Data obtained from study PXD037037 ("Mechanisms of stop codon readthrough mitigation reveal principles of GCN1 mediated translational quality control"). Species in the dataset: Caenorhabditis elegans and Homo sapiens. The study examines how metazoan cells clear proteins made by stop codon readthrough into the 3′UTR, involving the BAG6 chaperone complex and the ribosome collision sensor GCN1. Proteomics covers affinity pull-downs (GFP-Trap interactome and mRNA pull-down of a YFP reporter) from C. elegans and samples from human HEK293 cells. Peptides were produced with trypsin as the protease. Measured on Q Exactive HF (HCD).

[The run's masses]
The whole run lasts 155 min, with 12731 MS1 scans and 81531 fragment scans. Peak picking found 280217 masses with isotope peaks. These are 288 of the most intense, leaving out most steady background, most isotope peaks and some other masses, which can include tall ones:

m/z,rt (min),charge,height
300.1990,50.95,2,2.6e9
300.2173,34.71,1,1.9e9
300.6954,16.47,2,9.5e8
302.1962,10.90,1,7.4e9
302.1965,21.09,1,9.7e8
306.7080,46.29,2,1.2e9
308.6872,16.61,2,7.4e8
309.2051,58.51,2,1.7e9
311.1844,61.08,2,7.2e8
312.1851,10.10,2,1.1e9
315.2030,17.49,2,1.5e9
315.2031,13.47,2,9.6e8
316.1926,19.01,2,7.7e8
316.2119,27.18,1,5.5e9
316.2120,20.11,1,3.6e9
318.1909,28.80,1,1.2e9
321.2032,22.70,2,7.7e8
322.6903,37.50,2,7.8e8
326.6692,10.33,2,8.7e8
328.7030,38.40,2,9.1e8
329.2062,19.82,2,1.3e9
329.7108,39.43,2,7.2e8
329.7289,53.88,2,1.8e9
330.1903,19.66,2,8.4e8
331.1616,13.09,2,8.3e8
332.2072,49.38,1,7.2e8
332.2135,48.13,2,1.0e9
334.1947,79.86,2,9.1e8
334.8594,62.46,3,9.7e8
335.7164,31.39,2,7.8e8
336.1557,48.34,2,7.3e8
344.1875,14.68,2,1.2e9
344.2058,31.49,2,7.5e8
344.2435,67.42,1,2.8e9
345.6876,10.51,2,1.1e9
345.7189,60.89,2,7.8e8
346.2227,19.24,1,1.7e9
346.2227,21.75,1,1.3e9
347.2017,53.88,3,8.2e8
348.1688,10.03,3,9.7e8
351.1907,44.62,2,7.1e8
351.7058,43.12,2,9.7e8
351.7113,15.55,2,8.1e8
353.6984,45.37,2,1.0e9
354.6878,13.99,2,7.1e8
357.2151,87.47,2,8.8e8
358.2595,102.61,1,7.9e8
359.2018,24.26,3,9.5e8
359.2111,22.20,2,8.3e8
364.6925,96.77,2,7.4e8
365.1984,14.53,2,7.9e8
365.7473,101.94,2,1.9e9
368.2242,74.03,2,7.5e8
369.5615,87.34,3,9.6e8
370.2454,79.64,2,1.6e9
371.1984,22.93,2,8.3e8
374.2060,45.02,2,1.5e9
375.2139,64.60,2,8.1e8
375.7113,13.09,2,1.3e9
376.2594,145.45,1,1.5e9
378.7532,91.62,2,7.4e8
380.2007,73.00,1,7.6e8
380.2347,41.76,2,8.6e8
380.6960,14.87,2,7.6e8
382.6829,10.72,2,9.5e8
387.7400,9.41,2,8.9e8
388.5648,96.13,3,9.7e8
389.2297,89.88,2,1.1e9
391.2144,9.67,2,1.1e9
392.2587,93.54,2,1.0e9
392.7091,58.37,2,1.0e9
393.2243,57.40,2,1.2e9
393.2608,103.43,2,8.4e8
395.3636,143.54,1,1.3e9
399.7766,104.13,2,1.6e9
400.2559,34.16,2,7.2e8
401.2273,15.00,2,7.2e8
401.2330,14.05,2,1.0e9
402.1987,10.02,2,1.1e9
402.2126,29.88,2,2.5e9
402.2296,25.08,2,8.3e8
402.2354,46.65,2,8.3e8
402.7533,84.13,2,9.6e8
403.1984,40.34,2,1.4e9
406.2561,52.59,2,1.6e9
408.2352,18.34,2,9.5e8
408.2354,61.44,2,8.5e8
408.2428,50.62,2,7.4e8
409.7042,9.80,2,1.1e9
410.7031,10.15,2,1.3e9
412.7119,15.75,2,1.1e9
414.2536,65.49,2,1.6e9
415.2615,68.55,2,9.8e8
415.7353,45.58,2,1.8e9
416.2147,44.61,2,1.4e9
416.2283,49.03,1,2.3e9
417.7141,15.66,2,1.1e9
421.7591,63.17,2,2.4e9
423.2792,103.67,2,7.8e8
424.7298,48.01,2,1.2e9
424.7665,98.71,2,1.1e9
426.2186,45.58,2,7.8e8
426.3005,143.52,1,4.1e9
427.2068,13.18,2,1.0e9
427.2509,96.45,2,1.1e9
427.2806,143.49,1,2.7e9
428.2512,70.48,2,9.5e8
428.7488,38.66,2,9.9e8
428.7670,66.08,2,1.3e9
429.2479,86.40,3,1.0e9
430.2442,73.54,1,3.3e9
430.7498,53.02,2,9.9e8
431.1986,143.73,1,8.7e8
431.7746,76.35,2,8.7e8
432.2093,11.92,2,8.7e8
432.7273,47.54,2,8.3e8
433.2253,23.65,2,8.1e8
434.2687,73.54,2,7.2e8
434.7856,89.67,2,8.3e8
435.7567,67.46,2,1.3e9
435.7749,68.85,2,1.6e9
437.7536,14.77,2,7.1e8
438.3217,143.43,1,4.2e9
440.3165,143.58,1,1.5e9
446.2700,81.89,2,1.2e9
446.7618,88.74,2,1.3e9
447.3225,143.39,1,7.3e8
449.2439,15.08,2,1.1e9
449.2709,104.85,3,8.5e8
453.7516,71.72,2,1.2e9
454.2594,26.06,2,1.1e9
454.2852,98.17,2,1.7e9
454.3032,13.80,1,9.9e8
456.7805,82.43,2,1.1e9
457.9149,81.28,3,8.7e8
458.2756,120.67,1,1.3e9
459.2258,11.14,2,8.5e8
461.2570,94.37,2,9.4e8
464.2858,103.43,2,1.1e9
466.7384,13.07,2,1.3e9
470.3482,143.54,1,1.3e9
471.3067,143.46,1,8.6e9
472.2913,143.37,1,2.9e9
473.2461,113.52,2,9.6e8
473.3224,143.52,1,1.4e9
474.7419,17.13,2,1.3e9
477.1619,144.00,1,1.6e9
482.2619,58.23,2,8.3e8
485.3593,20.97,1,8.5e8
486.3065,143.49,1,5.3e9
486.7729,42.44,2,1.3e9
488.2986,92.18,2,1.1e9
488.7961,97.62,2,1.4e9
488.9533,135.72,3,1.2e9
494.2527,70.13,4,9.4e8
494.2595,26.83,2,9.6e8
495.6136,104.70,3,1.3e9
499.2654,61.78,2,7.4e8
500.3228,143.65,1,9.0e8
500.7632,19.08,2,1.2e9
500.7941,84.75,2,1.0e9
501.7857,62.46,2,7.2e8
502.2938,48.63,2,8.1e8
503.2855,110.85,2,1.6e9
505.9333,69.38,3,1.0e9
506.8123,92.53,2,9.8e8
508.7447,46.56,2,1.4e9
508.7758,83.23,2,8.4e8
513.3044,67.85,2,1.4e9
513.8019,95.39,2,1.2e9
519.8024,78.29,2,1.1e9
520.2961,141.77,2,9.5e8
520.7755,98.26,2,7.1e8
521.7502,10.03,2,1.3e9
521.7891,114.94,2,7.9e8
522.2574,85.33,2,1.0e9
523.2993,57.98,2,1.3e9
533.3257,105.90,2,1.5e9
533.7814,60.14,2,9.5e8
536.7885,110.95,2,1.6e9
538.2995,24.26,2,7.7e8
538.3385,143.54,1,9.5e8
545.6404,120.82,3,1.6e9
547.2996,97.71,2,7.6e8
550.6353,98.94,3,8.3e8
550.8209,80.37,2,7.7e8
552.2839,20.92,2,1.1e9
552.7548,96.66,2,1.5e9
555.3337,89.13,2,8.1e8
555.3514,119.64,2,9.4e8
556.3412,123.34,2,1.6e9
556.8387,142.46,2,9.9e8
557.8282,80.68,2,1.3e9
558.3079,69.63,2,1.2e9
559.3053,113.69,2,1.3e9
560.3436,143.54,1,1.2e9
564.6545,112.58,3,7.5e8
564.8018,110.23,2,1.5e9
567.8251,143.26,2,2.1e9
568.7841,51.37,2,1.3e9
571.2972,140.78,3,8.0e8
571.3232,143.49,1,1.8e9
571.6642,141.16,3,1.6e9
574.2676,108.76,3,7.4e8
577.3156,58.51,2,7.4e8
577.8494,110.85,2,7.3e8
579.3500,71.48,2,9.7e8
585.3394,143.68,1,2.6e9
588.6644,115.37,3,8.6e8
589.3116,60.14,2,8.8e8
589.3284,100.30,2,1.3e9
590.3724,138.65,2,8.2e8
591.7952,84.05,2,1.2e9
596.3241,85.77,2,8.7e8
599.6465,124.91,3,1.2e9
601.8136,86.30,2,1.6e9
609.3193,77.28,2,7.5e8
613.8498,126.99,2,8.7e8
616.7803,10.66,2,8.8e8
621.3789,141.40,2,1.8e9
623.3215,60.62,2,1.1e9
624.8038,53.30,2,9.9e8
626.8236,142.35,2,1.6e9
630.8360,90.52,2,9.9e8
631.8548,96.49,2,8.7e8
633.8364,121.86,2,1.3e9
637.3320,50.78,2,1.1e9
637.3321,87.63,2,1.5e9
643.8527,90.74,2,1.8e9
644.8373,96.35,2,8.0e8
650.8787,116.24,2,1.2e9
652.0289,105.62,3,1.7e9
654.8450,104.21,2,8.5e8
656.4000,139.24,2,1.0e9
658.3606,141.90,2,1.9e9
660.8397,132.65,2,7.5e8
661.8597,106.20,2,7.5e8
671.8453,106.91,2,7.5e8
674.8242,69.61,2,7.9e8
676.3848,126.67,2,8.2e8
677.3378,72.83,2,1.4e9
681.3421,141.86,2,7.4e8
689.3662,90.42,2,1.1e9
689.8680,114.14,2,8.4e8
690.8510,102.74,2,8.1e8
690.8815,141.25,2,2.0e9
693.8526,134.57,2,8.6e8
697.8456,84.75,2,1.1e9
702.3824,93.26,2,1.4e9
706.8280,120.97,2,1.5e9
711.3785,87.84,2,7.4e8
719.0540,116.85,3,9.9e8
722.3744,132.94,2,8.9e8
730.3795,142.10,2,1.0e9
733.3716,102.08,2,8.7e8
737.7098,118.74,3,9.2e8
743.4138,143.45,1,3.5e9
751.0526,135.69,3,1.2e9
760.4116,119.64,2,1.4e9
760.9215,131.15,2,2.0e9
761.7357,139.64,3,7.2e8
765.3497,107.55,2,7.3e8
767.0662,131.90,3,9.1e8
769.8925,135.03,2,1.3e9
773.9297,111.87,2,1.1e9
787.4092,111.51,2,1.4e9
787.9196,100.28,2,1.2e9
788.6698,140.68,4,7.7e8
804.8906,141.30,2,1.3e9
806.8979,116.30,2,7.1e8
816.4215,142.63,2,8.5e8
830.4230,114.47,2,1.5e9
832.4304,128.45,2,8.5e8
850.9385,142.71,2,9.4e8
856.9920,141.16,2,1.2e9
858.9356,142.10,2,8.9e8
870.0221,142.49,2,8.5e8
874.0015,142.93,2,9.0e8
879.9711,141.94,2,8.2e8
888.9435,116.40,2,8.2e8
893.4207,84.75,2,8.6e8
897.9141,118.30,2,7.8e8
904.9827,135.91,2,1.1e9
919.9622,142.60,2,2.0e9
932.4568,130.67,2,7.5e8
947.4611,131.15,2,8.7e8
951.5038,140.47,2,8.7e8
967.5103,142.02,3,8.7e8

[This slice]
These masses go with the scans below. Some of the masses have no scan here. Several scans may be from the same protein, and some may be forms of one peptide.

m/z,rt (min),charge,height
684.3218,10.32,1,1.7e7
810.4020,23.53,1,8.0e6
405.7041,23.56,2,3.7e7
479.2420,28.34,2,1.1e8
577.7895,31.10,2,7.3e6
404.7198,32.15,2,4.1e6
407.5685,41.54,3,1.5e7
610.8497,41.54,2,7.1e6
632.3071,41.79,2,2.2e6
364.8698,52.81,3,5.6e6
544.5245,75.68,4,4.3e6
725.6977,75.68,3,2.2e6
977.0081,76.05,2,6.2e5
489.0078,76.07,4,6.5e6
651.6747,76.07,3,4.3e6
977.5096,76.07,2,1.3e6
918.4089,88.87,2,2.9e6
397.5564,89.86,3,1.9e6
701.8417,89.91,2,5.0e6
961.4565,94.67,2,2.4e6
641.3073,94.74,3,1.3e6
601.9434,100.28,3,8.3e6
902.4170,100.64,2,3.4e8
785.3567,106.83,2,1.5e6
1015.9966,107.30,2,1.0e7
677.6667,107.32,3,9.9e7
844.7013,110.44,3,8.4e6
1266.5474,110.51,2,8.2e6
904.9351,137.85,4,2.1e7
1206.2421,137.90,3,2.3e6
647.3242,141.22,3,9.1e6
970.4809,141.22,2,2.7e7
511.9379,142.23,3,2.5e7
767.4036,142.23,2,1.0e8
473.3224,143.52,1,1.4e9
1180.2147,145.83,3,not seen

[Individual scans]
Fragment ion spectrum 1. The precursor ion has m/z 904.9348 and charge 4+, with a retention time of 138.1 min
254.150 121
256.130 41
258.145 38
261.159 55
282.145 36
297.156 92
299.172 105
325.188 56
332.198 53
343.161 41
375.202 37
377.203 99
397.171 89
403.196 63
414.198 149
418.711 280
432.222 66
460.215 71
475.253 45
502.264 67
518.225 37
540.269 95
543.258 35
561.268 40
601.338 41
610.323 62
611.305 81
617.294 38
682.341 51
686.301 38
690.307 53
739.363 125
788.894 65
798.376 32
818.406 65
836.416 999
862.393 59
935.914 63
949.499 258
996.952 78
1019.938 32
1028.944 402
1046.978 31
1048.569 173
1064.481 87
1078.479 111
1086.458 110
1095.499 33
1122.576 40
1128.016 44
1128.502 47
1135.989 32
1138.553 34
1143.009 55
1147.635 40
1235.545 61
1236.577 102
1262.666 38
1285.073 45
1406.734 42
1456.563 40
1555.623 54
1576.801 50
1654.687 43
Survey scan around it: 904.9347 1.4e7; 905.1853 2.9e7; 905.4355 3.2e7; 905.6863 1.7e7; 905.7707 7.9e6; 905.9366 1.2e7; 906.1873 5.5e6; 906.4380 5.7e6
Peak identities:
256.130  int(PSA)
258.145  y2-H2O
282.145  b3-NH3
297.156  int(PGAA)
299.172  b3
343.161  int(NLD)
377.203  y3
397.171  b4-NH3
403.196  int(PSAF)
414.198  b4
418.711  y8 2+
475.253  y9 2+
502.264  int(PSAFV)
540.269  y4
561.268  int(PGAAYT)
601.338  int(PSAFVV)
611.305  y5
682.341  y6
739.363  y7
798.376  b8-H2O
818.406  y8-H2O
836.416  y8
949.499  y9
1048.569  y10
1128.016  y22 2+
1147.635  y11
1235.545  b24 2+
1262.666  y12
1285.073  b25 2+
Potential peptides:
1) ANLDPSAFVVYQGHHGDAGAEM[Oxidation]ADVVLPGAAYTEK | 90%
Source protein: NADH-ubiquinone oxidoreductase 75 kDa subunit, mitochondrial (nuo-5, Q9N4Y8)

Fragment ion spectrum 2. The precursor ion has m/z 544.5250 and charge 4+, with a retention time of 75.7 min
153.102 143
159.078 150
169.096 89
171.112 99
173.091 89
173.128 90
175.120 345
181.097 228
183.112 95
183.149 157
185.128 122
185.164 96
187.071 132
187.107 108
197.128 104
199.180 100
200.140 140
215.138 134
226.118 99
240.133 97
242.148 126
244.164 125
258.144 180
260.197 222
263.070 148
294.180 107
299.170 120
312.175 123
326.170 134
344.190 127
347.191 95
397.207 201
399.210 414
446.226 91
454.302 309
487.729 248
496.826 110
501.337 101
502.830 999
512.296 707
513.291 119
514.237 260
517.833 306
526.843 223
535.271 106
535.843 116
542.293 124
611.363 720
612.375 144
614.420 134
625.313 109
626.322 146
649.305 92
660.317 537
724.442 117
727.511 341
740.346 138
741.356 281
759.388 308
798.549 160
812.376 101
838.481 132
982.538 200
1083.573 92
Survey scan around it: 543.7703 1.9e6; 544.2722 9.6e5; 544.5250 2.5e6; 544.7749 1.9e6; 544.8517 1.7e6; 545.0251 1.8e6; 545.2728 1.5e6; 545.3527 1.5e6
Peak identities:
175.120  y1
312.175  y2
399.210  y3
446.226  b4
512.296  y4
542.293  y10 2+
611.363  y5
626.322  y12-H2O 2+
649.305  y18 3+
660.317  b6
724.442  y6
759.388  b7
838.481  y7
982.538  y9
1083.573  y10
Potential peptides:
1) KTESVDVM[Oxidation]DATGSNIVLSHR | 99%
Source protein: NADH-ubiquinone oxidoreductase 75 kDa subunit, mitochondrial (nuo-5, Q9N4Y8)

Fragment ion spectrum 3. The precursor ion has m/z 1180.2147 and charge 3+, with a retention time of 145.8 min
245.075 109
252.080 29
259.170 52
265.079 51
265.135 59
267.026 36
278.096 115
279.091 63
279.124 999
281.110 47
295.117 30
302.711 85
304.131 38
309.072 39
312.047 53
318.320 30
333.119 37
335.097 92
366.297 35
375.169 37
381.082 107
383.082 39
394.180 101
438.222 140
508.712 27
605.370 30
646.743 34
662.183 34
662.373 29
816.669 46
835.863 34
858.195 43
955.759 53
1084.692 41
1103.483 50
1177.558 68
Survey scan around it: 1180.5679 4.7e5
Peak identities: none
Potential peptides: no reliable match

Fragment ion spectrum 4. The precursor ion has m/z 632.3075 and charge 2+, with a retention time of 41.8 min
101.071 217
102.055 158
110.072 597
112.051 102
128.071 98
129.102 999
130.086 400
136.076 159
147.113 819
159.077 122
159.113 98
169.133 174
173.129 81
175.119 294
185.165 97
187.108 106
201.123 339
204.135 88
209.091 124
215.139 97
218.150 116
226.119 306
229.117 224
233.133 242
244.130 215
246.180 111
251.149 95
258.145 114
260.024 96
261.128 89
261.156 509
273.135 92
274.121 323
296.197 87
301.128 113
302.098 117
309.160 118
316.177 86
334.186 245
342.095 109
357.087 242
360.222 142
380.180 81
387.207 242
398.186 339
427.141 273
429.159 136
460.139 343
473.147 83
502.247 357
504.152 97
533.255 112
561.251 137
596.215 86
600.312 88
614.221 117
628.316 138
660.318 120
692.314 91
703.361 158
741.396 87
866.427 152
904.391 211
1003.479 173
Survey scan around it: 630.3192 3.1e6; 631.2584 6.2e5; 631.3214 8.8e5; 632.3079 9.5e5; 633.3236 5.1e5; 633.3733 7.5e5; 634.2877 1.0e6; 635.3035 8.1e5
Peak identities:
102.055  Imm-E
110.072  Imm-H
129.102  y1-H2O
130.086  y1-NH3
136.076  Imm-Y
147.113  y1
233.133  a2
244.130  y2-NH3
261.128  b2
261.156  y2
334.186  b3-CH4SO
360.222  y3
380.180  b3-H2O
398.186  b3
502.247  y8 2+
533.255  a4
561.251  b4
660.318  b5
703.361  y6
866.427  y7
904.391  b7
1003.479  y8
Potential peptides:
1) M[Oxidation]LHYVEDVNK | 99%
Source protein: Eukaryotic translation initiation factor 3 subunit F (eif-3.F, Q18967)

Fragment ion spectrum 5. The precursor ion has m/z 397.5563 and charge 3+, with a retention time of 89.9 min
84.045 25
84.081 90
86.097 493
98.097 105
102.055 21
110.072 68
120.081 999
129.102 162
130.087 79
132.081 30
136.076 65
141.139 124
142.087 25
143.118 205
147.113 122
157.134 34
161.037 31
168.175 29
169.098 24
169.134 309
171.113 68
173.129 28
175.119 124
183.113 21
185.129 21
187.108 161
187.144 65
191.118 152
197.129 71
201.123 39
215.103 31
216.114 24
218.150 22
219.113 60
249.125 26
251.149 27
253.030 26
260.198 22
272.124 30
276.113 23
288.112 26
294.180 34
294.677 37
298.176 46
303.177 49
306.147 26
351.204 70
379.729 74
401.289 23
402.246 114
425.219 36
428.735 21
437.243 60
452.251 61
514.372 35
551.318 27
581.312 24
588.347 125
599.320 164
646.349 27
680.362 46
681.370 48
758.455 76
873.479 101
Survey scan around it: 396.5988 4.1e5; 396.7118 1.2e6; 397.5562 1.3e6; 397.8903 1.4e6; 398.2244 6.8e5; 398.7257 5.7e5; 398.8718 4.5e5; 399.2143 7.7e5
Peak identities:
84.045  Imm-Q-NH3
86.097  Imm-L/I
120.081  Imm-F
143.118  int(AV-CO)
171.113  int(AV)
175.119  y1
187.108  int(VD-CO)
191.118  a2
215.103  int(VD)
219.113  b2
272.124  int(VDG)
294.677  y4 2+
303.177  y2
379.729  y6 2+
402.246  y3
437.243  y7 2+
588.347  y4
758.455  y6
873.479  y7
Potential peptides:
1) FAVDGLK[Carboxymethyl]VQR | 75%
Source protein: NADH-ubiquinone oxidoreductase 75 kDa subunit, mitochondrial (nuo-5, Q9N4Y8), if the peptide is right

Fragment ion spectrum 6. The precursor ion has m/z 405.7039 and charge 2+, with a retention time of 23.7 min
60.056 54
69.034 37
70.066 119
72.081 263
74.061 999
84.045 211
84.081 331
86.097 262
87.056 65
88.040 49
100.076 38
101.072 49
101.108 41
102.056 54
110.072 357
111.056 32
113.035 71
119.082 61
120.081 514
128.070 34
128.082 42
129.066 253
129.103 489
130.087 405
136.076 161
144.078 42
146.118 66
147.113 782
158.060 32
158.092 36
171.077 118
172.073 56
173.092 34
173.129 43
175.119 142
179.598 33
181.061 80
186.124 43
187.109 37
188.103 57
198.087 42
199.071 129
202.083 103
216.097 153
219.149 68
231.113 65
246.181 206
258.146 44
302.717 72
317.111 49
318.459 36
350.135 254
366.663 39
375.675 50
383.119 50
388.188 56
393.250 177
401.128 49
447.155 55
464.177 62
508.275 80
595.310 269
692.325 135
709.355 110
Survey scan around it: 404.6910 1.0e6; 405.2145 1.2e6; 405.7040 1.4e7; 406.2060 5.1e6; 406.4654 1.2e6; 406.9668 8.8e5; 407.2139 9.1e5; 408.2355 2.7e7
Peak identities:
72.081  Imm-V
74.061  a1
84.081  Imm-K-NH3
87.056  Imm-N
88.040  Imm-D
101.108  Imm-K
120.081  Imm-F
129.103  y1-H2O
130.087  y1-NH3
147.113  y1
188.103  a2
198.087  b2-H2O
199.071  b2-NH3
202.083  int(NS)
216.097  b2
246.181  y2
317.111  int(NSD)
350.135  int(SDF)
393.250  y3
401.128  b4-NH3
464.177  int(NSDF)
508.275  y4
595.310  y5
692.325  y6-NH3
709.355  y6
Potential peptides:
1) TNSDFVK | 99%
Source protein: NADH-ubiquinone oxidoreductase 75 kDa subunit, mitochondrial (nuo-5, Q9N4Y8)

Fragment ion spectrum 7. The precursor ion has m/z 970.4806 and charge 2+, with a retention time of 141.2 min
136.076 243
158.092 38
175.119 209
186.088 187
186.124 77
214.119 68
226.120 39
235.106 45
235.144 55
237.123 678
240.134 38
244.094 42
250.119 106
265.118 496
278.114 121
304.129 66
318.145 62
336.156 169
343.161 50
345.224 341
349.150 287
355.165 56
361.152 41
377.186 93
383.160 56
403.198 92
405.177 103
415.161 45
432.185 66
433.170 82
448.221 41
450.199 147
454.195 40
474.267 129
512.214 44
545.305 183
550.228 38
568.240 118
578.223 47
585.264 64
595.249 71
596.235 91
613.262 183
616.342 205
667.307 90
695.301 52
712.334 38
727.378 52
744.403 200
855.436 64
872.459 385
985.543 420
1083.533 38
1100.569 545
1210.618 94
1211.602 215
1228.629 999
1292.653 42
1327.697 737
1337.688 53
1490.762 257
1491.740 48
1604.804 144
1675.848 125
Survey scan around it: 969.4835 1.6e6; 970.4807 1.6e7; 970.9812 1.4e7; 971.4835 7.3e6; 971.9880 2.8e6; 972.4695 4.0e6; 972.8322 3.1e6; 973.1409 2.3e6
Peak identities:
136.076  Imm-Y
158.092  y1-NH3
175.119  y1
186.088  int(AN)
235.106  int(YA)
237.123  a2
244.094  int(QD)
250.119  int(NY-CO)
265.118  b2
278.114  int(NY)
318.145  b3-H2O
336.156  b3
343.161  int(VQD)
345.224  y3
349.150  int(YAN)
432.185  b4-H2O
433.170  b4-NH3
448.221  int(ANYV)
450.199  b4
474.267  y4
512.214  int(YANY)
545.305  y5
585.264  a5
595.249  b5-H2O
596.235  b5-NH3
613.262  b5
616.342  y6
695.301  b6-NH3
712.334  b6
727.378  y7-NH3
744.403  y7
855.436  y8-NH3
872.459  y8
985.543  y9
1100.569  y10
1210.618  y11-H2O
1211.602  y11-NH3
1228.629  y11
1327.697  y12
1490.762  y13
1604.804  y14
1675.848  y15
Potential peptides:
1) TYANYVQDIQQAAEGLR | 99%
Source protein: MFS domain-containing protein (CELE_Y69E1A.1, Q9XW39)

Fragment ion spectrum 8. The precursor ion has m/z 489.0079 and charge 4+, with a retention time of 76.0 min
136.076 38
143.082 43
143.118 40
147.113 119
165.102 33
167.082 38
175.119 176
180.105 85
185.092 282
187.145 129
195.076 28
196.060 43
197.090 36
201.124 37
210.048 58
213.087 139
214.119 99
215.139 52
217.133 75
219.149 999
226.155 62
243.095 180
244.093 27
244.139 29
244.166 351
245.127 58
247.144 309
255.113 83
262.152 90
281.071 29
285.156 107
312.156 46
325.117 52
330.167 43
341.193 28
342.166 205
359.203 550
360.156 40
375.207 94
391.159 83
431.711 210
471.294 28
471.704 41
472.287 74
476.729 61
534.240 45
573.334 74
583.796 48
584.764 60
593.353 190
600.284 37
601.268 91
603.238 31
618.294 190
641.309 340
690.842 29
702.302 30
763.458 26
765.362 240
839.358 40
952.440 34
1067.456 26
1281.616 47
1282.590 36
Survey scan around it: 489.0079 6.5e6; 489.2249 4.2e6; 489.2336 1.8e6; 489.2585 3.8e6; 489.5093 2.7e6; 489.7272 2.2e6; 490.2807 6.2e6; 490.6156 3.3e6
Peak identities:
175.119  y1
180.105  y3 2+
187.145  a2
215.139  b2
244.139  y2-H2O
245.127  y2-NH3
262.152  y2
312.156  b3-H2O
330.167  b3
341.193  y3-H2O
359.203  y3
472.287  y4
573.334  y5
583.796  b10 2+
641.309  b11 2+
690.842  b12 2+
1281.616  b11
Potential peptides:
1) ITDLHRESVDDVTIPSR | 99%
Source protein: Isoleucine--tRNA ligase, cytoplasmic (iars-1, Q21926)
Likely also present: DPFQDMPK [z=2] - y1 147.113, b2 213.087, y2 244.166, b3 360.156, y3 375.207, b5 603.238, y5 618.294, y6 765.362

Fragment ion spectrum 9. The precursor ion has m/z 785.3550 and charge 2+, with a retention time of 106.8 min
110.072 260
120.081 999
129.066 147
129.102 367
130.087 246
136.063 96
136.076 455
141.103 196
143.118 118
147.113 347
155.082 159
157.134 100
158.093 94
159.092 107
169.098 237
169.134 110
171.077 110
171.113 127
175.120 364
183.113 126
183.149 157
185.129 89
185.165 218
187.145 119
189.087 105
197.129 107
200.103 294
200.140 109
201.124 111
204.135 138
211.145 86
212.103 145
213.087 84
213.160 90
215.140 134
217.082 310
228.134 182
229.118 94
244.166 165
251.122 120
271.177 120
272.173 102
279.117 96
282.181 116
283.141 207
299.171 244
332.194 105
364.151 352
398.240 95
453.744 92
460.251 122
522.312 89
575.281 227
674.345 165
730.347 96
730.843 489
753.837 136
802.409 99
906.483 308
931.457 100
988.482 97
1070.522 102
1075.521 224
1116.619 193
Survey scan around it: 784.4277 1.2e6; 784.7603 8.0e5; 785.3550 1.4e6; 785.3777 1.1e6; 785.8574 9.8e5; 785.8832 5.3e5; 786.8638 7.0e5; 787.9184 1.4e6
Peak identities:
120.081  Imm-F
129.102  y1-H2O
130.087  y1-NH3
147.113  y1
159.092  Imm-W
189.087  a2
204.135  y2
217.082  b2
332.194  y3
364.151  b3
460.251  y4
575.281  y5
674.345  y6
802.409  y7
988.482  y8
1075.521  y9
Potential peptides:
1) TDFMSWQVDQQGK | 99%
Source protein: U3 small nucleolar ribonucleoprotein protein imp3 (C48B6.2, O01513)

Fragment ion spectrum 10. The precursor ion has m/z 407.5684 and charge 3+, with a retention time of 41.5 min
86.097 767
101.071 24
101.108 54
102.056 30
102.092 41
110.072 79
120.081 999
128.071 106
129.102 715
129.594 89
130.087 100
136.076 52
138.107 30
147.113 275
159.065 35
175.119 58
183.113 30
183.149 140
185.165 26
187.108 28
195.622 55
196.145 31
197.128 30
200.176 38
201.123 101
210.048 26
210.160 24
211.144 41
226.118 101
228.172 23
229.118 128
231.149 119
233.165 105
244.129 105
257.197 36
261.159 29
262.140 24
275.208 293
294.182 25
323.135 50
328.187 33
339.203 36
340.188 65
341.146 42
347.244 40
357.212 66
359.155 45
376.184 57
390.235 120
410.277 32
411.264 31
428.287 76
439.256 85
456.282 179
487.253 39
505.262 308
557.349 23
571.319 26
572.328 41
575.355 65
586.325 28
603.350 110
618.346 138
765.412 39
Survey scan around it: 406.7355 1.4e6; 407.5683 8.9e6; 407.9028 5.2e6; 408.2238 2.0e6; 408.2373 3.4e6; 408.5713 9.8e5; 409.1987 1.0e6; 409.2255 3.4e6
Peak identities:
86.097  Imm-L/I
101.108  a1
102.056  Imm-E
120.081  Imm-F
129.102  y1-H2O
129.594  y2-NH3 2+
130.087  y1-NH3
138.107  y2 2+
147.113  y1
187.108  y3-NH3 2+
195.622  y3 2+
200.176  a2
201.123  int(VE-CO)
210.160  b2-H2O
211.144  b2-NH3
228.172  b2
229.118  int(VE)
233.165  int(FI-CO)
244.129  y4-H2O 2+
257.197  y2-H2O
261.159  int(FI)
275.208  y2
328.187  int(VEV)
339.203  b3-H2O
340.188  b3-NH3
357.212  b3
359.155  int(DDK)
376.184  int(EVF)
390.235  y3
428.287  a4
439.256  b4-NH3
456.282  b4
487.253  y4-H2O
505.262  y4
575.355  a5
586.325  b5-NH3
603.350  b5
618.346  y5
765.412  y6
Potential peptides:
1) KVEVFIDDKK | 99%
Source protein: NADH-ubiquinone oxidoreductase 75 kDa subunit, mitochondrial (nuo-5, Q9N4Y8)

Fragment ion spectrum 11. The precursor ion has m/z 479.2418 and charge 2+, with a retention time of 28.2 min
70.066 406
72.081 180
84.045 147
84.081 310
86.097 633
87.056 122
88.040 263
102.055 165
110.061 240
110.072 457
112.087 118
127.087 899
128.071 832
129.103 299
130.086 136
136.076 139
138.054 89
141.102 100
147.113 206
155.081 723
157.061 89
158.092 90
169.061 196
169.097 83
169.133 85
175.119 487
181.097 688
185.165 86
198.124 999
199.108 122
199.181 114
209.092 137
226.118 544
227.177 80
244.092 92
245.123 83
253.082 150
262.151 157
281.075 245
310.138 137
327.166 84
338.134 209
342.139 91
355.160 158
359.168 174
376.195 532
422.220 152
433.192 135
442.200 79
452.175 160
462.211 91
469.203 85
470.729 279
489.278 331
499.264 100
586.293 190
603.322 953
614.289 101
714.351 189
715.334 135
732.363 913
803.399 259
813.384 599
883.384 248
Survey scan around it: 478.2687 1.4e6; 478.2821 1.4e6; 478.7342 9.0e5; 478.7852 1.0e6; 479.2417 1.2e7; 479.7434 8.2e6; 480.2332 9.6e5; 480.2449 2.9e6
Peak identities: none
Potential peptides: none found

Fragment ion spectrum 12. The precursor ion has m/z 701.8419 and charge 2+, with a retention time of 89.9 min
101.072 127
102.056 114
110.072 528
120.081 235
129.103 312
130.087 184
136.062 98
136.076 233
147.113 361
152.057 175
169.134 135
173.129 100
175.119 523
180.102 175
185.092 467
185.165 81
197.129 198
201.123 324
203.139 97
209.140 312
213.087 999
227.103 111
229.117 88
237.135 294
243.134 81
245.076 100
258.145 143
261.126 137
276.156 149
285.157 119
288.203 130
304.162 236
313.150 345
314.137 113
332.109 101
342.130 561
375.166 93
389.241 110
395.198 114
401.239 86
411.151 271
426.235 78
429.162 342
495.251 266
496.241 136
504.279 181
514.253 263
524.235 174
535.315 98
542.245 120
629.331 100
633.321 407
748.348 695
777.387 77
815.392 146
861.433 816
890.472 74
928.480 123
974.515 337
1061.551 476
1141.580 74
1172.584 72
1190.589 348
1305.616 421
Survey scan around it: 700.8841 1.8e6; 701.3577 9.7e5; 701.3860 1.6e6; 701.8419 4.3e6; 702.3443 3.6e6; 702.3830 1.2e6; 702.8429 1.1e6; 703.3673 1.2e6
Peak identities:
102.056  Imm-E
173.129  int(SL-CO)
175.119  y1
185.092  a2
201.123  int(SL)
213.087  b2
229.117  int(ID)
245.076  int(DE)
304.162  y2
314.137  a3
332.109  int(DES)
342.130  b3
411.151  b4-H2O
429.162  b4
504.279  y4
514.253  a5
524.235  b5-H2O
542.245  b5
633.321  y5
748.348  y6
861.433  y7
974.515  y8
1061.551  y9
1172.584  y10-H2O
1190.589  y10
1305.616  y11
Potential peptides:
1) PDESLIDETVER | 99%
Source protein: Isoleucine--tRNA ligase, cytoplasmic (iars-1, Q21926)

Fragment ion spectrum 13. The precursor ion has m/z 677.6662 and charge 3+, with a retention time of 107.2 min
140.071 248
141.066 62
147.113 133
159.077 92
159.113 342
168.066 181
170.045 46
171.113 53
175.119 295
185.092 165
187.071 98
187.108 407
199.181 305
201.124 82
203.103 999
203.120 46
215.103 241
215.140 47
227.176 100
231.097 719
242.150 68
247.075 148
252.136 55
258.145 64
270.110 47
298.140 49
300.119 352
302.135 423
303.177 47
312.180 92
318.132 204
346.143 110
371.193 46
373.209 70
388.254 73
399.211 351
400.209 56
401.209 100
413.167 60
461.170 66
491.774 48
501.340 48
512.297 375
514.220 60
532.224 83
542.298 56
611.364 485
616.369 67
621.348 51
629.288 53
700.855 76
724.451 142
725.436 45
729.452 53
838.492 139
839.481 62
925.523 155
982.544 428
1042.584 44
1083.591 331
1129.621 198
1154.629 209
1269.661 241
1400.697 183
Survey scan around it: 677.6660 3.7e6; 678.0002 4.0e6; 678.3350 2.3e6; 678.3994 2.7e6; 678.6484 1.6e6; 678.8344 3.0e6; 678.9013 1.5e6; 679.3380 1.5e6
Compared with scan 2, this peptide measures about 144.09 Da lighter. Recurring here: scan 2's y3, y4, y5, y6, y7, y9, y10 and y10 2+.
Peak identities:
141.066  int(TG-H2O)
159.077  int(TG)
159.113  int(SV-CO)
175.119  y1
187.071  int(DA)
187.108  int(SV)
201.124  int(LS)
203.103  a2
215.103  int(VD)
231.097  b2
247.075  int(MD)
300.119  b3-H2O
302.135  int(SVD)
312.180  y2
318.132  b3
346.143  int(DVM)
399.211  y3
461.170  int(DVMD)
491.774  y9 2+
512.297  y4
514.220  b5-H2O
532.224  b5
542.298  y10 2+
611.364  y5
700.855  y13 2+
724.451  y6
838.492  y7
925.523  y8
982.544  y9
1083.591  y10
1154.629  y11
1269.661  y12
1400.697  y13
Potential peptides:
1) TESVDVMDATGSNIVLSHR | 99%
Source protein: NADH-ubiquinone oxidoreductase 75 kDa subunit, mitochondrial (nuo-5, Q9N4Y8)
Likely also present: LISGQQIDILQK [z=2] - y1 147.113, b2 227.176, y3 388.254, y4 501.340, y5 616.369, y6 729.452, y10 1129.621

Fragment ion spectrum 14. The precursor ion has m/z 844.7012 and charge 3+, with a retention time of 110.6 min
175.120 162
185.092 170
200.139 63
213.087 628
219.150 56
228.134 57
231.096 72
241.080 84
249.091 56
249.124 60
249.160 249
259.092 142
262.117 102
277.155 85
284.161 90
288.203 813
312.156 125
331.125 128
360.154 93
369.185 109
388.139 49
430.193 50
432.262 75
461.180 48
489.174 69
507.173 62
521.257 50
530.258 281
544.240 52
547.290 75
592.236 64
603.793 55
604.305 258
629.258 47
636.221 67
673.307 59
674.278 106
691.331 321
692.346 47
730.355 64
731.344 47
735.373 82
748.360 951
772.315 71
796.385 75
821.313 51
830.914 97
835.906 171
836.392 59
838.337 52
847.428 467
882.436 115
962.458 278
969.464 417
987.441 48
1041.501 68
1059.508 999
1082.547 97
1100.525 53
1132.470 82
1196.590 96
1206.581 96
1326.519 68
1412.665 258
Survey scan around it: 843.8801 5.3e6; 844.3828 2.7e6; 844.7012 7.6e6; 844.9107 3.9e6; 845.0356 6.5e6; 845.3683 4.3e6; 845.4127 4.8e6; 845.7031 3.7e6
Peak identities:
175.120  y1
185.092  int(PD-CO)
213.087  int(PD)
231.096  int(TE)
241.080  int(EE-H2O)
249.091  int(M[Oxidation]T)
259.092  int(EE)
262.117  b2
288.203  y2
312.156  int(PDV)
331.125  int(NSE)
360.154  int(FPD)
430.193  int(SENV)
507.173  int(M[Oxidation]TEE)
521.257  y11-H2O 2+
530.258  y11 2+
547.290  y5
592.236  b5
603.793  y12 2+
604.305  y6
674.278  b6-NH3
691.331  y7
730.355  y8-H2O
731.344  y8-NH3
748.360  y8
821.313  b7-NH3
838.337  b7
847.428  y9
962.458  y10
1041.501  y11-H2O
1059.508  y11
1206.581  y12
1326.519  b11
Potential peptides:
1) FNSENVM[Oxidation]TEEEFPDVGSGGSDLR | 99%
Source protein: NADH-ubiquinone oxidoreductase 75 kDa subunit, mitochondrial (nuo-5, Q9N4Y8)
Likely also present: YISENISFTSDSIGR [z=2] - b2 277.155, y8 882.436, y9 969.464, y10 1082.547, y11 1196.590, y13 1412.665

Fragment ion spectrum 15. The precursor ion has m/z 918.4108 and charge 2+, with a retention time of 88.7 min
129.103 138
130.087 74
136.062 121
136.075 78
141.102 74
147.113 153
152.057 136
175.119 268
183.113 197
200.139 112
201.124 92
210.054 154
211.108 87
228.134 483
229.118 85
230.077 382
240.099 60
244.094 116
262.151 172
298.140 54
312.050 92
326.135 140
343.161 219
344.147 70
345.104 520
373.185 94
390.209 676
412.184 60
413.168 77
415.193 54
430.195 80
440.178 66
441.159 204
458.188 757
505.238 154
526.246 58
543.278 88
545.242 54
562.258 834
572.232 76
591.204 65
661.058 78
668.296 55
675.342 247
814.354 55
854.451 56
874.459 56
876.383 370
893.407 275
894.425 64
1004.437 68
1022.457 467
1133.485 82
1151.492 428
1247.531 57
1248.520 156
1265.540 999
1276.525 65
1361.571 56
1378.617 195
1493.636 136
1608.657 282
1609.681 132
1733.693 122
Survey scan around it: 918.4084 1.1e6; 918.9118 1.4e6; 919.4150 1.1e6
Peak identities:
175.119  y1
200.139  a2
201.124  int(DI-CO)
211.108  b2-NH3
228.134  b2
229.118  int(DI)
230.077  int(ND)
244.094  int(NE)
262.151  y2
326.135  b3-NH3
343.161  b3
344.147  int(DDI)
345.104  int(NDD)
373.185  y3-NH3
390.209  y3
430.195  a4
440.178  b4-H2O
441.159  b4-NH3
458.188  b4
505.238  y4
562.258  y5
591.204  int(NEEW[Dioxidation])
668.296  b6-NH3
675.342  y6
814.354  b7
876.383  y7-NH3
893.407  y7
1004.437  y8-H2O
1022.457  y8
1133.485  y9-H2O
1151.492  y9
1247.531  y10-H2O
1248.520  y10-NH3
1265.540  y10
1378.617  y11
1493.636  y12
Potential peptides:
1) INDDINEEW[Dioxidation]IGDQSR | 90%
Source protein: NADH-ubiquinone oxidoreductase 75 kDa subunit, mitochondrial (nuo-5, Q9N4Y8)

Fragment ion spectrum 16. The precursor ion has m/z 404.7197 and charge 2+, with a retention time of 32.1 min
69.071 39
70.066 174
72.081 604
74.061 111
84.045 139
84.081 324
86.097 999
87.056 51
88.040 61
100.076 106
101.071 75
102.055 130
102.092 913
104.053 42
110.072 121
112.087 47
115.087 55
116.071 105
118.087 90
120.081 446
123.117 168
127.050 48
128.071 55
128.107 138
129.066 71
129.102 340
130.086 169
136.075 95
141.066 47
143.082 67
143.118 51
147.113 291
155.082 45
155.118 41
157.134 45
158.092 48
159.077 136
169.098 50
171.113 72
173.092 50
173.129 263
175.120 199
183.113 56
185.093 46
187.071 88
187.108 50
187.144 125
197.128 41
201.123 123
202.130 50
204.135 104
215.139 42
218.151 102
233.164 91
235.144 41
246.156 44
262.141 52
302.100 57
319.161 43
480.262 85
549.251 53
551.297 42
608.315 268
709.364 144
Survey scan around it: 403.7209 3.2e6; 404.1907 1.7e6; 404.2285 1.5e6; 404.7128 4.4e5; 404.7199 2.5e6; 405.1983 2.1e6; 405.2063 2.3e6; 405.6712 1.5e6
Peak identities:
72.081  Imm-V
74.061  Imm-T
112.087  Imm-R-NH3
120.081  Imm-F
158.092  y1-NH3
173.129  a2
175.120  y1
183.113  b2-H2O
201.123  b2
246.156  y2
480.262  y4
551.297  y5
608.315  y6
709.364  y7
Potential peptides:
1) VTGASFAR | 99%
Source protein: U3 small nucleolar ribonucleoprotein protein imp3 (C48B6.2, O01513)

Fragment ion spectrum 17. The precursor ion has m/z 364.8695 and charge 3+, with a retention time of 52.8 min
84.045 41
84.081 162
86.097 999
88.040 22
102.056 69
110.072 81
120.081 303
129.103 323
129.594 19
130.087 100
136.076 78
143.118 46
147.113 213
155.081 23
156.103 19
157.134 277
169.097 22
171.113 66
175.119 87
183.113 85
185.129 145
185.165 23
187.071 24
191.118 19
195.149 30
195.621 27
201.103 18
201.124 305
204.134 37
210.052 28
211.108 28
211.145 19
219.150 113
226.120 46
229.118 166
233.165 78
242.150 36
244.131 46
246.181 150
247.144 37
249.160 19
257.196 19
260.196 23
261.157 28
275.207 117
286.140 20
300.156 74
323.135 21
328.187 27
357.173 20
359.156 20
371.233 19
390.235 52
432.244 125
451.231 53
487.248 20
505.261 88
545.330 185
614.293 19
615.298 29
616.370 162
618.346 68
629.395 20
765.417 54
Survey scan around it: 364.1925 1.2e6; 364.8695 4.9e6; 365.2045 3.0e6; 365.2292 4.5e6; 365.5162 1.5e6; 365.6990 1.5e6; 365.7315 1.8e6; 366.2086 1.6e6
Against scan 10, the neutral mass is about 128.10 Da lighter. Shared peaks include that scan's y1, y2, y3, y3 2+, y4, y5 and y6. Moved by the same mass: that scan's b3 to 229.118 (b2 here), b4 to 328.187 (b3 here).
Peak identities:
84.045  Imm-E-H2O
84.081  Imm-K-NH3
86.097  Imm-L/I
88.040  Imm-D
102.056  Imm-E
120.081  Imm-F
129.103  y1-H2O
129.594  y2-NH3 2+
130.087  y1-NH3
147.113  y1
195.621  y3 2+
201.124  a2
211.108  b2-H2O
219.150  int(VF-CO)
229.118  b2
233.165  int(FI-CO)
244.131  y4-H2O 2+
247.144  int(VF)
257.196  y2-H2O
261.157  int(FI)
275.207  y2
328.187  b3
359.156  int(DDK)
390.235  y3
487.248  y4-H2O
505.261  y4
618.346  y5
765.417  y6
Potential peptides:
1) VEVFIDDKK | 99%
Source protein: NADH-ubiquinone oxidoreductase 75 kDa subunit, mitochondrial (nuo-5, Q9N4Y8)

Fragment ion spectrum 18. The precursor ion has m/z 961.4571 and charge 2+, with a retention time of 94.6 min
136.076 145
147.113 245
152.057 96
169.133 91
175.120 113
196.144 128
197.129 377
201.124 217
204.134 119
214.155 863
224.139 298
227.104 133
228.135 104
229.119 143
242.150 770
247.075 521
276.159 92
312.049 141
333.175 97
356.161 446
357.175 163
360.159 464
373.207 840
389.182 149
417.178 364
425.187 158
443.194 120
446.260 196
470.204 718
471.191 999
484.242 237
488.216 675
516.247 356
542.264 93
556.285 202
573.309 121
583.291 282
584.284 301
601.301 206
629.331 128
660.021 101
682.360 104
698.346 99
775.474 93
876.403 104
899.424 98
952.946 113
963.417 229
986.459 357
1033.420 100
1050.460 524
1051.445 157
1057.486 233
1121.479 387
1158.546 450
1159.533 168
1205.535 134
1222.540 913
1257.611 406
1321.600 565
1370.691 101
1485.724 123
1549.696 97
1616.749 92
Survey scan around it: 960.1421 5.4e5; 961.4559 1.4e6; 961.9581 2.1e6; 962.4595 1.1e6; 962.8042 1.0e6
Peak identities:
147.113  y1
201.124  int(VT)
214.155  a2
224.139  b2-H2O
227.104  int(PE)
229.119  int(DI)
242.150  b2
247.075  int(MD)
276.159  y2
356.161  b3-NH3
360.159  int(LMD)
373.207  y3
470.204  b4-H2O
471.191  b4-NH3
484.242  y4-NH3
488.216  b4
573.309  a5
583.291  b5-H2O
584.284  b5-NH3
601.301  b5
682.360  b6-H2O
698.346  y6-CH4SO
876.403  y7
899.424  y8-CH4SO
952.946  p-NH3 2+
963.417  y8
986.459  y9-CH4SO
1033.420  y9-NH3
1050.460  y9
1057.486  y10-CH4SO
1121.479  y10
1158.546  y11-CH4SO
1222.540  y11
1257.611  y12-CH4SO
1321.600  y12
1370.691  y13-CH4SO
1485.724  y14-CH4SO
1549.696  b14
1616.749  y15-CH4SO
Potential peptides:
1) QLMDIVTASSNNM[Oxidation]QPEK | 99%
Source protein: Eukaryotic translation initiation factor 3 subunit F (eif-3.F, Q18967)

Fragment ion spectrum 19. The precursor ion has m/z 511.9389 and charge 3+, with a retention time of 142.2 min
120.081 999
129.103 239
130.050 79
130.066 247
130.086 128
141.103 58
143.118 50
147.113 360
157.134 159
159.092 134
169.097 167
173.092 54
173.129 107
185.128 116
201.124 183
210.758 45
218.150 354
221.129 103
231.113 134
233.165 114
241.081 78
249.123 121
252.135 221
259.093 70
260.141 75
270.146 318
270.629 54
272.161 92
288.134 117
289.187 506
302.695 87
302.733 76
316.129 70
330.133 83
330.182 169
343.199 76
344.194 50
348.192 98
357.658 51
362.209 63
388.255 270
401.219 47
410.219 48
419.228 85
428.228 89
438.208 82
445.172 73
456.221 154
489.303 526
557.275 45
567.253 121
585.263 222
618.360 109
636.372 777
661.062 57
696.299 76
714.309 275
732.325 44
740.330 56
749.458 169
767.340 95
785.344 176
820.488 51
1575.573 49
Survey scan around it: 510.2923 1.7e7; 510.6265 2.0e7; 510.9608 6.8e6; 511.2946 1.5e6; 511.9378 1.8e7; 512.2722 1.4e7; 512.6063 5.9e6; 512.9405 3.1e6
Peak identities:
120.081  Imm-F
129.103  y1-H2O
130.086  y1-NH3
141.103  a2
147.113  y1
157.134  int(AL-CO)
159.092  Imm-W
169.097  b2
173.092  int(AT)
185.128  int(AL)
201.124  y2-NH3
218.150  y2
221.129  int(FT-CO)
231.113  int(FT-H2O)
241.081  int(EE-H2O)
249.123  int(FT)
252.135  b3-H2O
259.093  int(EE)
260.141  int(TW-CO)
270.146  b3
272.161  y3-NH3
288.134  int(TW)
289.187  y3
316.129  int(WE)
330.182  int(FTV-H2O)
343.199  int(TVAA)
348.192  int(FTV)
362.209  int(LFT)
388.255  y4
419.228  int(FTVA)
428.228  a4
438.208  b4-H2O
445.172  int(WEE)
456.221  b4
489.303  y5
557.275  a5
567.253  b5-H2O
585.263  b5
618.360  y6-H2O
636.372  y6
696.299  b6-H2O
714.309  b6
749.458  y7
767.340  b7-H2O
785.344  b7
820.488  y8
Potential peptides:
1) PATWEEALFTVAAK | 99%
Source protein: NADH-ubiquinone oxidoreductase 75 kDa subunit, mitochondrial (nuo-5, Q9N4Y8)

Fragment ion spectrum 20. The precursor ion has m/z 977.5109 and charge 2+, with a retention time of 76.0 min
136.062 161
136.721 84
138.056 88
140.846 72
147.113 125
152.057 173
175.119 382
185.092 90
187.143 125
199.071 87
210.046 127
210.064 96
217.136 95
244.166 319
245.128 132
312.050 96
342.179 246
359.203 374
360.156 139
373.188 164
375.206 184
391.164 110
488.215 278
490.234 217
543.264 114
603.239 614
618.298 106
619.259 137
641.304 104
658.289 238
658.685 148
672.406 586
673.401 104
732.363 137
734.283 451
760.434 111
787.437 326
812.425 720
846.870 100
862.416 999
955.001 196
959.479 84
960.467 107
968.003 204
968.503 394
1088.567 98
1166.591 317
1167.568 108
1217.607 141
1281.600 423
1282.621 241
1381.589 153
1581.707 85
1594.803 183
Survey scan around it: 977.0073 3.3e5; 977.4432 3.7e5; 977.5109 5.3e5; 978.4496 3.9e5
Peak identities:
175.119  y1
185.092  int(PS)
187.143  a2
245.128  y2-NH3
342.179  y3-NH3
359.203  y3
641.304  b11 2+
672.406  y6
732.363  b13-H2O 2+
787.437  y7
812.425  y14 2+
968.003  p-H2O 2+
968.503  p-NH3 2+
1088.567  y10
1166.591  b10
1217.607  y11
1281.600  b11
1594.803  b14
Potential peptides:
1) ITDLHRESVDDVTIPSR via the M+1 peak | 90%
Source protein: Isoleucine--tRNA ligase, cytoplasmic (iars-1, Q21926)

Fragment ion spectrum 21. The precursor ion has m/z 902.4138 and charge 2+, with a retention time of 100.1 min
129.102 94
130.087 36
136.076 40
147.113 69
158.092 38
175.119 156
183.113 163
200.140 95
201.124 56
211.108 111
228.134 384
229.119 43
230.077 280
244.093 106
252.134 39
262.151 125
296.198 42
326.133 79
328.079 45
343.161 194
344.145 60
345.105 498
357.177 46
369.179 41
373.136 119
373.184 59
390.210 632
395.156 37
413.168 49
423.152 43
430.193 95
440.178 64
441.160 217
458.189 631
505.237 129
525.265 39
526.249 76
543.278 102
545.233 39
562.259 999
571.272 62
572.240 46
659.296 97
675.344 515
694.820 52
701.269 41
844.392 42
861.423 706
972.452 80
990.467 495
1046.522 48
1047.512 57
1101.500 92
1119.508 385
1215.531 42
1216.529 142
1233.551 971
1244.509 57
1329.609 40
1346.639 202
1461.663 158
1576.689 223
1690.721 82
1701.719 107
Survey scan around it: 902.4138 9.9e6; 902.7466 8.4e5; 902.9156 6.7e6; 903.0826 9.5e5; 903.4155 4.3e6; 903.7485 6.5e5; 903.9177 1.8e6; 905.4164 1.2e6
Against scan 15, this peptide measures about 31.99 Da lighter. The peaks in common include scan 15's b3, b4, y1, y2, y3, y4, y5 and y6. Moved by the same mass: that scan's y7 to 861.423, y8 to 990.467, y9 to 1119.508, y10 to 1233.551, y11 to 1346.639.
Peak identities:
158.092  y1-NH3
175.119  y1
200.140  a2
201.124  int(DI-CO)
211.108  b2-NH3
228.134  b2
229.119  int(DI)
230.077  int(ND)
244.093  int(NE)
262.151  y2
326.133  b3-NH3
343.161  b3
344.145  int(DDI)
345.105  int(NDD)
357.177  int(INE)
373.136  int(NEE)
373.184  y3-NH3
390.210  y3
430.193  a4
440.178  b4-H2O
441.160  b4-NH3
458.189  b4
505.237  y4
543.278  a5
545.233  y5-NH3
562.259  y5
571.272  b5
675.344  y6
844.392  y7-NH3
861.423  y7
972.452  y8-H2O
990.467  y8
1101.500  y9-H2O
1119.508  y9
1215.531  y10-H2O
1216.529  y10-NH3
1233.551  y10
1329.609  y11-NH3
1346.639  y11
1461.663  y12
1576.689  y13
1690.721  y14
Potential peptides:
1) INDDINEEWIGDQSR | 99%
Source protein: NADH-ubiquinone oxidoreductase 75 kDa subunit, mitochondrial (nuo-5, Q9N4Y8)

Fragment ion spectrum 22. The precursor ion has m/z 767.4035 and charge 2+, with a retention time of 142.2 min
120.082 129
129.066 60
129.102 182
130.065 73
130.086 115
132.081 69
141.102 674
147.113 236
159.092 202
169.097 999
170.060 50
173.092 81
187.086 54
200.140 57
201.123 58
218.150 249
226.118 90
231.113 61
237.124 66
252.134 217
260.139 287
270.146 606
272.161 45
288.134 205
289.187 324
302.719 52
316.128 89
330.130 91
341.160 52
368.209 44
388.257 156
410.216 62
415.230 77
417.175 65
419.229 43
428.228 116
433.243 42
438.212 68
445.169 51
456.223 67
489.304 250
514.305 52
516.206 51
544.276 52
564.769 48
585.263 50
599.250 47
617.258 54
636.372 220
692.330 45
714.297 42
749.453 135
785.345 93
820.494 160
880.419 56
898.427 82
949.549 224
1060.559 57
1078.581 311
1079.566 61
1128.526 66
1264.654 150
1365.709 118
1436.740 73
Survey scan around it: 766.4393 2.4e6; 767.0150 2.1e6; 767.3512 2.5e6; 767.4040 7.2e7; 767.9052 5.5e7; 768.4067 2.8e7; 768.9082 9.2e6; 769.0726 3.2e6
Same neutral mass as scan 19, at another charge and at about the same time. The peaks in common include scan 19's y1, y2, y3, y4, y5, y6, y7 and y8.
Peak identities:
120.082  Imm-F
129.102  y1-H2O
130.086  y1-NH3
141.102  a2
147.113  y1
159.092  Imm-W
169.097  b2
173.092  int(AT)
200.140  y2-H2O
201.123  y2-NH3
218.150  y2
252.134  b3-H2O
260.139  int(TW-CO)
270.146  b3
272.161  y3-NH3
288.134  int(TW)
289.187  y3
316.128  int(WE)
330.130  int(EEA)
388.257  y4
417.175  int(TWE)
419.229  int(FTVA)
428.228  a4
433.243  int(ALFT)
438.212  b4-H2O
445.169  int(WEE)
456.223  b4
489.304  y5
516.206  int(WEEA)
585.263  b5
636.372  y6
749.453  y7
785.345  b7
820.494  y8
880.419  b8-H2O
898.427  b8
1060.559  y10-H2O
1078.581  y10
1128.526  b10-H2O
1264.654  y11
1365.709  y12
1436.740  y13
Potential peptides:
1) PATWEEALFTVAAK | 99%
Source protein: NADH-ubiquinone oxidoreductase 75 kDa subunit, mitochondrial (nuo-5, Q9N4Y8)

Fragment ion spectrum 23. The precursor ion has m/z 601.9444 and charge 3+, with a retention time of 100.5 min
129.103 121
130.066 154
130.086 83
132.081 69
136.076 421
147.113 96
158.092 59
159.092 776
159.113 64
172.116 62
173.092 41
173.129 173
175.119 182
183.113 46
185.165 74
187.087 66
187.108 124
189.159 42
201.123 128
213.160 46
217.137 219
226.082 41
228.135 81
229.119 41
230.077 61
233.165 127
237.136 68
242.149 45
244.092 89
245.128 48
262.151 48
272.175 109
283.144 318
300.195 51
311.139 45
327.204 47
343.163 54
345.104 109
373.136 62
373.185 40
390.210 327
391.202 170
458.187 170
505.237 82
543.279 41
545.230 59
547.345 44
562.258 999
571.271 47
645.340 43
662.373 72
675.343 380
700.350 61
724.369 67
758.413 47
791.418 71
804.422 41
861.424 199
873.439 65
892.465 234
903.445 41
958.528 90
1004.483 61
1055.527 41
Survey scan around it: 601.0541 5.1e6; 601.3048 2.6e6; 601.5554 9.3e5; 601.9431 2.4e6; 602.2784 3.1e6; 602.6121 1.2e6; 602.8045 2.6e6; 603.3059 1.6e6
Same neutral mass as scan 21, in a different charge state and at about the same time. Recurring here: that scan's b5, y1, y2, y3, y4, y5, y6 and y7.
Peak identities:
158.092  y1-NH3
159.092  Imm-W
175.119  y1
201.123  int(DI-CO)
226.082  int(NE-H2O)
228.135  b2
229.119  int(DI)
230.077  int(ND)
244.092  int(NE)
245.128  y2-NH3
262.151  y2
343.163  b3
345.104  int(NDD)
373.136  int(NEE)
373.185  y3-NH3
390.210  y3
458.187  b4
505.237  y4
543.279  a5
545.230  y5-NH3
562.258  y5
571.271  b5
675.343  y6
861.424  y7
Potential peptides:
1) INDDINEEWIGDQSR | 99%
Source protein: NADH-ubiquinone oxidoreductase 75 kDa subunit, mitochondrial (nuo-5, Q9N4Y8)

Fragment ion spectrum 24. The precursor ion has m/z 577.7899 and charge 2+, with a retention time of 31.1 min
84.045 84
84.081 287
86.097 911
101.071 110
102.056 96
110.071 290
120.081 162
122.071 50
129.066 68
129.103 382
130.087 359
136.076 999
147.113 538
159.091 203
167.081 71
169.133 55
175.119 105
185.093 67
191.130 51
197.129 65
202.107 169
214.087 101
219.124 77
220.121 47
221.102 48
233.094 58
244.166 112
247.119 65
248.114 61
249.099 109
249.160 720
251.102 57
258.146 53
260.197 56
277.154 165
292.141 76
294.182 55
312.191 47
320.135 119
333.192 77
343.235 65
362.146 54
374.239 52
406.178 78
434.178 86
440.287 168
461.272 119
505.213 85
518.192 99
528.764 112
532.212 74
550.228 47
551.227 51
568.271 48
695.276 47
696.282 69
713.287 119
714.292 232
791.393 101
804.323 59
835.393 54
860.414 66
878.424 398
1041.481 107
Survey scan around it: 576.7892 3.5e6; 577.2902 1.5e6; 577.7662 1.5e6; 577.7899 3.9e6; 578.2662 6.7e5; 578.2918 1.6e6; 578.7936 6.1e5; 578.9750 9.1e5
Peak identities:
84.045  Imm-Q-NH3
84.081  Imm-K-NH3
86.097  Imm-L/I
101.071  Imm-Q
129.103  y1-H2O
130.087  y1-NH3
136.076  Imm-Y
147.113  y1
233.094  int(YS-H2O)
249.160  a2
251.102  int(YS)
260.197  y2
277.154  b2
374.239  y3
461.272  y4
791.393  y7
860.414  y8-H2O
878.424  y8
1041.481  y9
Potential peptides:
1) IYSSQDSNLK | 99%
Source protein: Mitochondrial import inner membrane translocase subunit Tim29 (CELE_R04F11.5, Q8WQD7)

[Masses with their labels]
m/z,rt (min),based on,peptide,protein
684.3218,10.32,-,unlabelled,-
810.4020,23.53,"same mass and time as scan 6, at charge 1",TNSDFVK,nuo-5
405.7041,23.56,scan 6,TNSDFVK,nuo-5
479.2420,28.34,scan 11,unlabelled,-
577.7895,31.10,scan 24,IYSSQDSNLK,Mitochondrial import inner membrane translocase subunit Tim29 (Q8WQD7)
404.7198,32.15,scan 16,VTGASFAR,C48B6.2
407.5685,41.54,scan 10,KVEVFIDDKK,nuo-5
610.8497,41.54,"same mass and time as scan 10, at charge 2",KVEVFIDDKK,nuo-5
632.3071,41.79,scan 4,M[Oxidation]LHYVEDVNK,eif-3.F
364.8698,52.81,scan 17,VEVFIDDKK,nuo-5
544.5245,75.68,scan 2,KTESVDVM[Oxidation]DATGSNIVLSHR,nuo-5
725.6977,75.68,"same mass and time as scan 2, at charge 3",KTESVDVM[Oxidation]DATGSNIVLSHR,nuo-5
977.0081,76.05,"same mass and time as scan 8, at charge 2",ITDLHRESVDDVTIPSR,iars-1
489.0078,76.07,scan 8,ITDLHRESVDDVTIPSR,iars-1
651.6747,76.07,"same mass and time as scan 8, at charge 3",ITDLHRESVDDVTIPSR,iars-1
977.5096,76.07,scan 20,ITDLHRESVDDVTIPSR via the M+1 peak,iars-1
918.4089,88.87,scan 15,INDDINEEW[Dioxidation]IGDQSR,nuo-5
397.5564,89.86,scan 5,FAVDGLK[Carboxymethyl]VQR (uncertain),"nuo-5, if the peptide is right"
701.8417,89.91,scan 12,PDESLIDETVER,iars-1
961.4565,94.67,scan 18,QLMDIVTASSNNM[Oxidation]QPEK,eif-3.F
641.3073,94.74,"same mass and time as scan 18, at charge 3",QLMDIVTASSNNM[Oxidation]QPEK,eif-3.F
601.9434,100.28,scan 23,INDDINEEWIGDQSR,nuo-5
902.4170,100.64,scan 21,INDDINEEWIGDQSR,nuo-5
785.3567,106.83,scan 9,TDFMSWQVDQQGK,C48B6.2
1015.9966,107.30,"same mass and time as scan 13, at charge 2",TESVDVMDATGSNIVLSHR,nuo-5
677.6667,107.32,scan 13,TESVDVMDATGSNIVLSHR,nuo-5
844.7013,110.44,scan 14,FNSENVM[Oxidation]TEEEFPDVGSGGSDLR,nuo-5
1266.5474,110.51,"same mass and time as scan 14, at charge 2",FNSENVM[Oxidation]TEEEFPDVGSGGSDLR,nuo-5
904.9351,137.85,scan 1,ANLDPSAFVVYQGHHGDAGAEM[Oxidation]ADVVLPGAAYTEK,nuo-5
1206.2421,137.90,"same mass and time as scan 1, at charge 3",ANLDPSAFVVYQGHHGDAGAEM[Oxidation]ADVVLPGAAYTEK,nuo-5
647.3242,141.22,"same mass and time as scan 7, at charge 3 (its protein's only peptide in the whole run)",TYANYVQDIQQAAEGLR,MFS domain-containing protein (Q9XW39) (rests on one peptide)
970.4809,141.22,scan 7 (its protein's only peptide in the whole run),TYANYVQDIQQAAEGLR,MFS domain-containing protein (Q9XW39) (rests on one peptide)
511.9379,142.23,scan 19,PATWEEALFTVAAK,nuo-5
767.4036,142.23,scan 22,PATWEEALFTVAAK,nuo-5
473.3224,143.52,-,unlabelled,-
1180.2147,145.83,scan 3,unlabelled,-

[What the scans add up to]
- Scans 1, 2, 6, 10, 13, 14, 15, 17, 19, 21, 22 and 23: 9 peptides of NADH-ubiquinone oxidoreductase 75 kDa subunit, mitochondrial (nuo-5, Q9N4Y8). These scans cover residues 31-40, 104-110, 250-269, 280-294, 319-332, 364-386 and 558-592 of its 729 residues. Scan 5 may belong here too.
- Scans 4 and 18: 2 peptides of Eukaryotic translation initiation factor 3 subunit F (eif-3.F, Q18967). These scans cover residues 221-230 and 243-259 of its 294 residues.
- Scans 8, 12 and 20: 2 peptides of Isoleucine--tRNA ligase, cytoplasmic (iars-1, Q21926). These scans cover residues 496-512 and 802-813 of its 1141 residues.
- Scans 9 and 16: 2 peptides of U3 small nucleolar ribonucleoprotein protein imp3 (C48B6.2, O01513). These scans cover residues 16-28 and 100-107 of its 183 residues.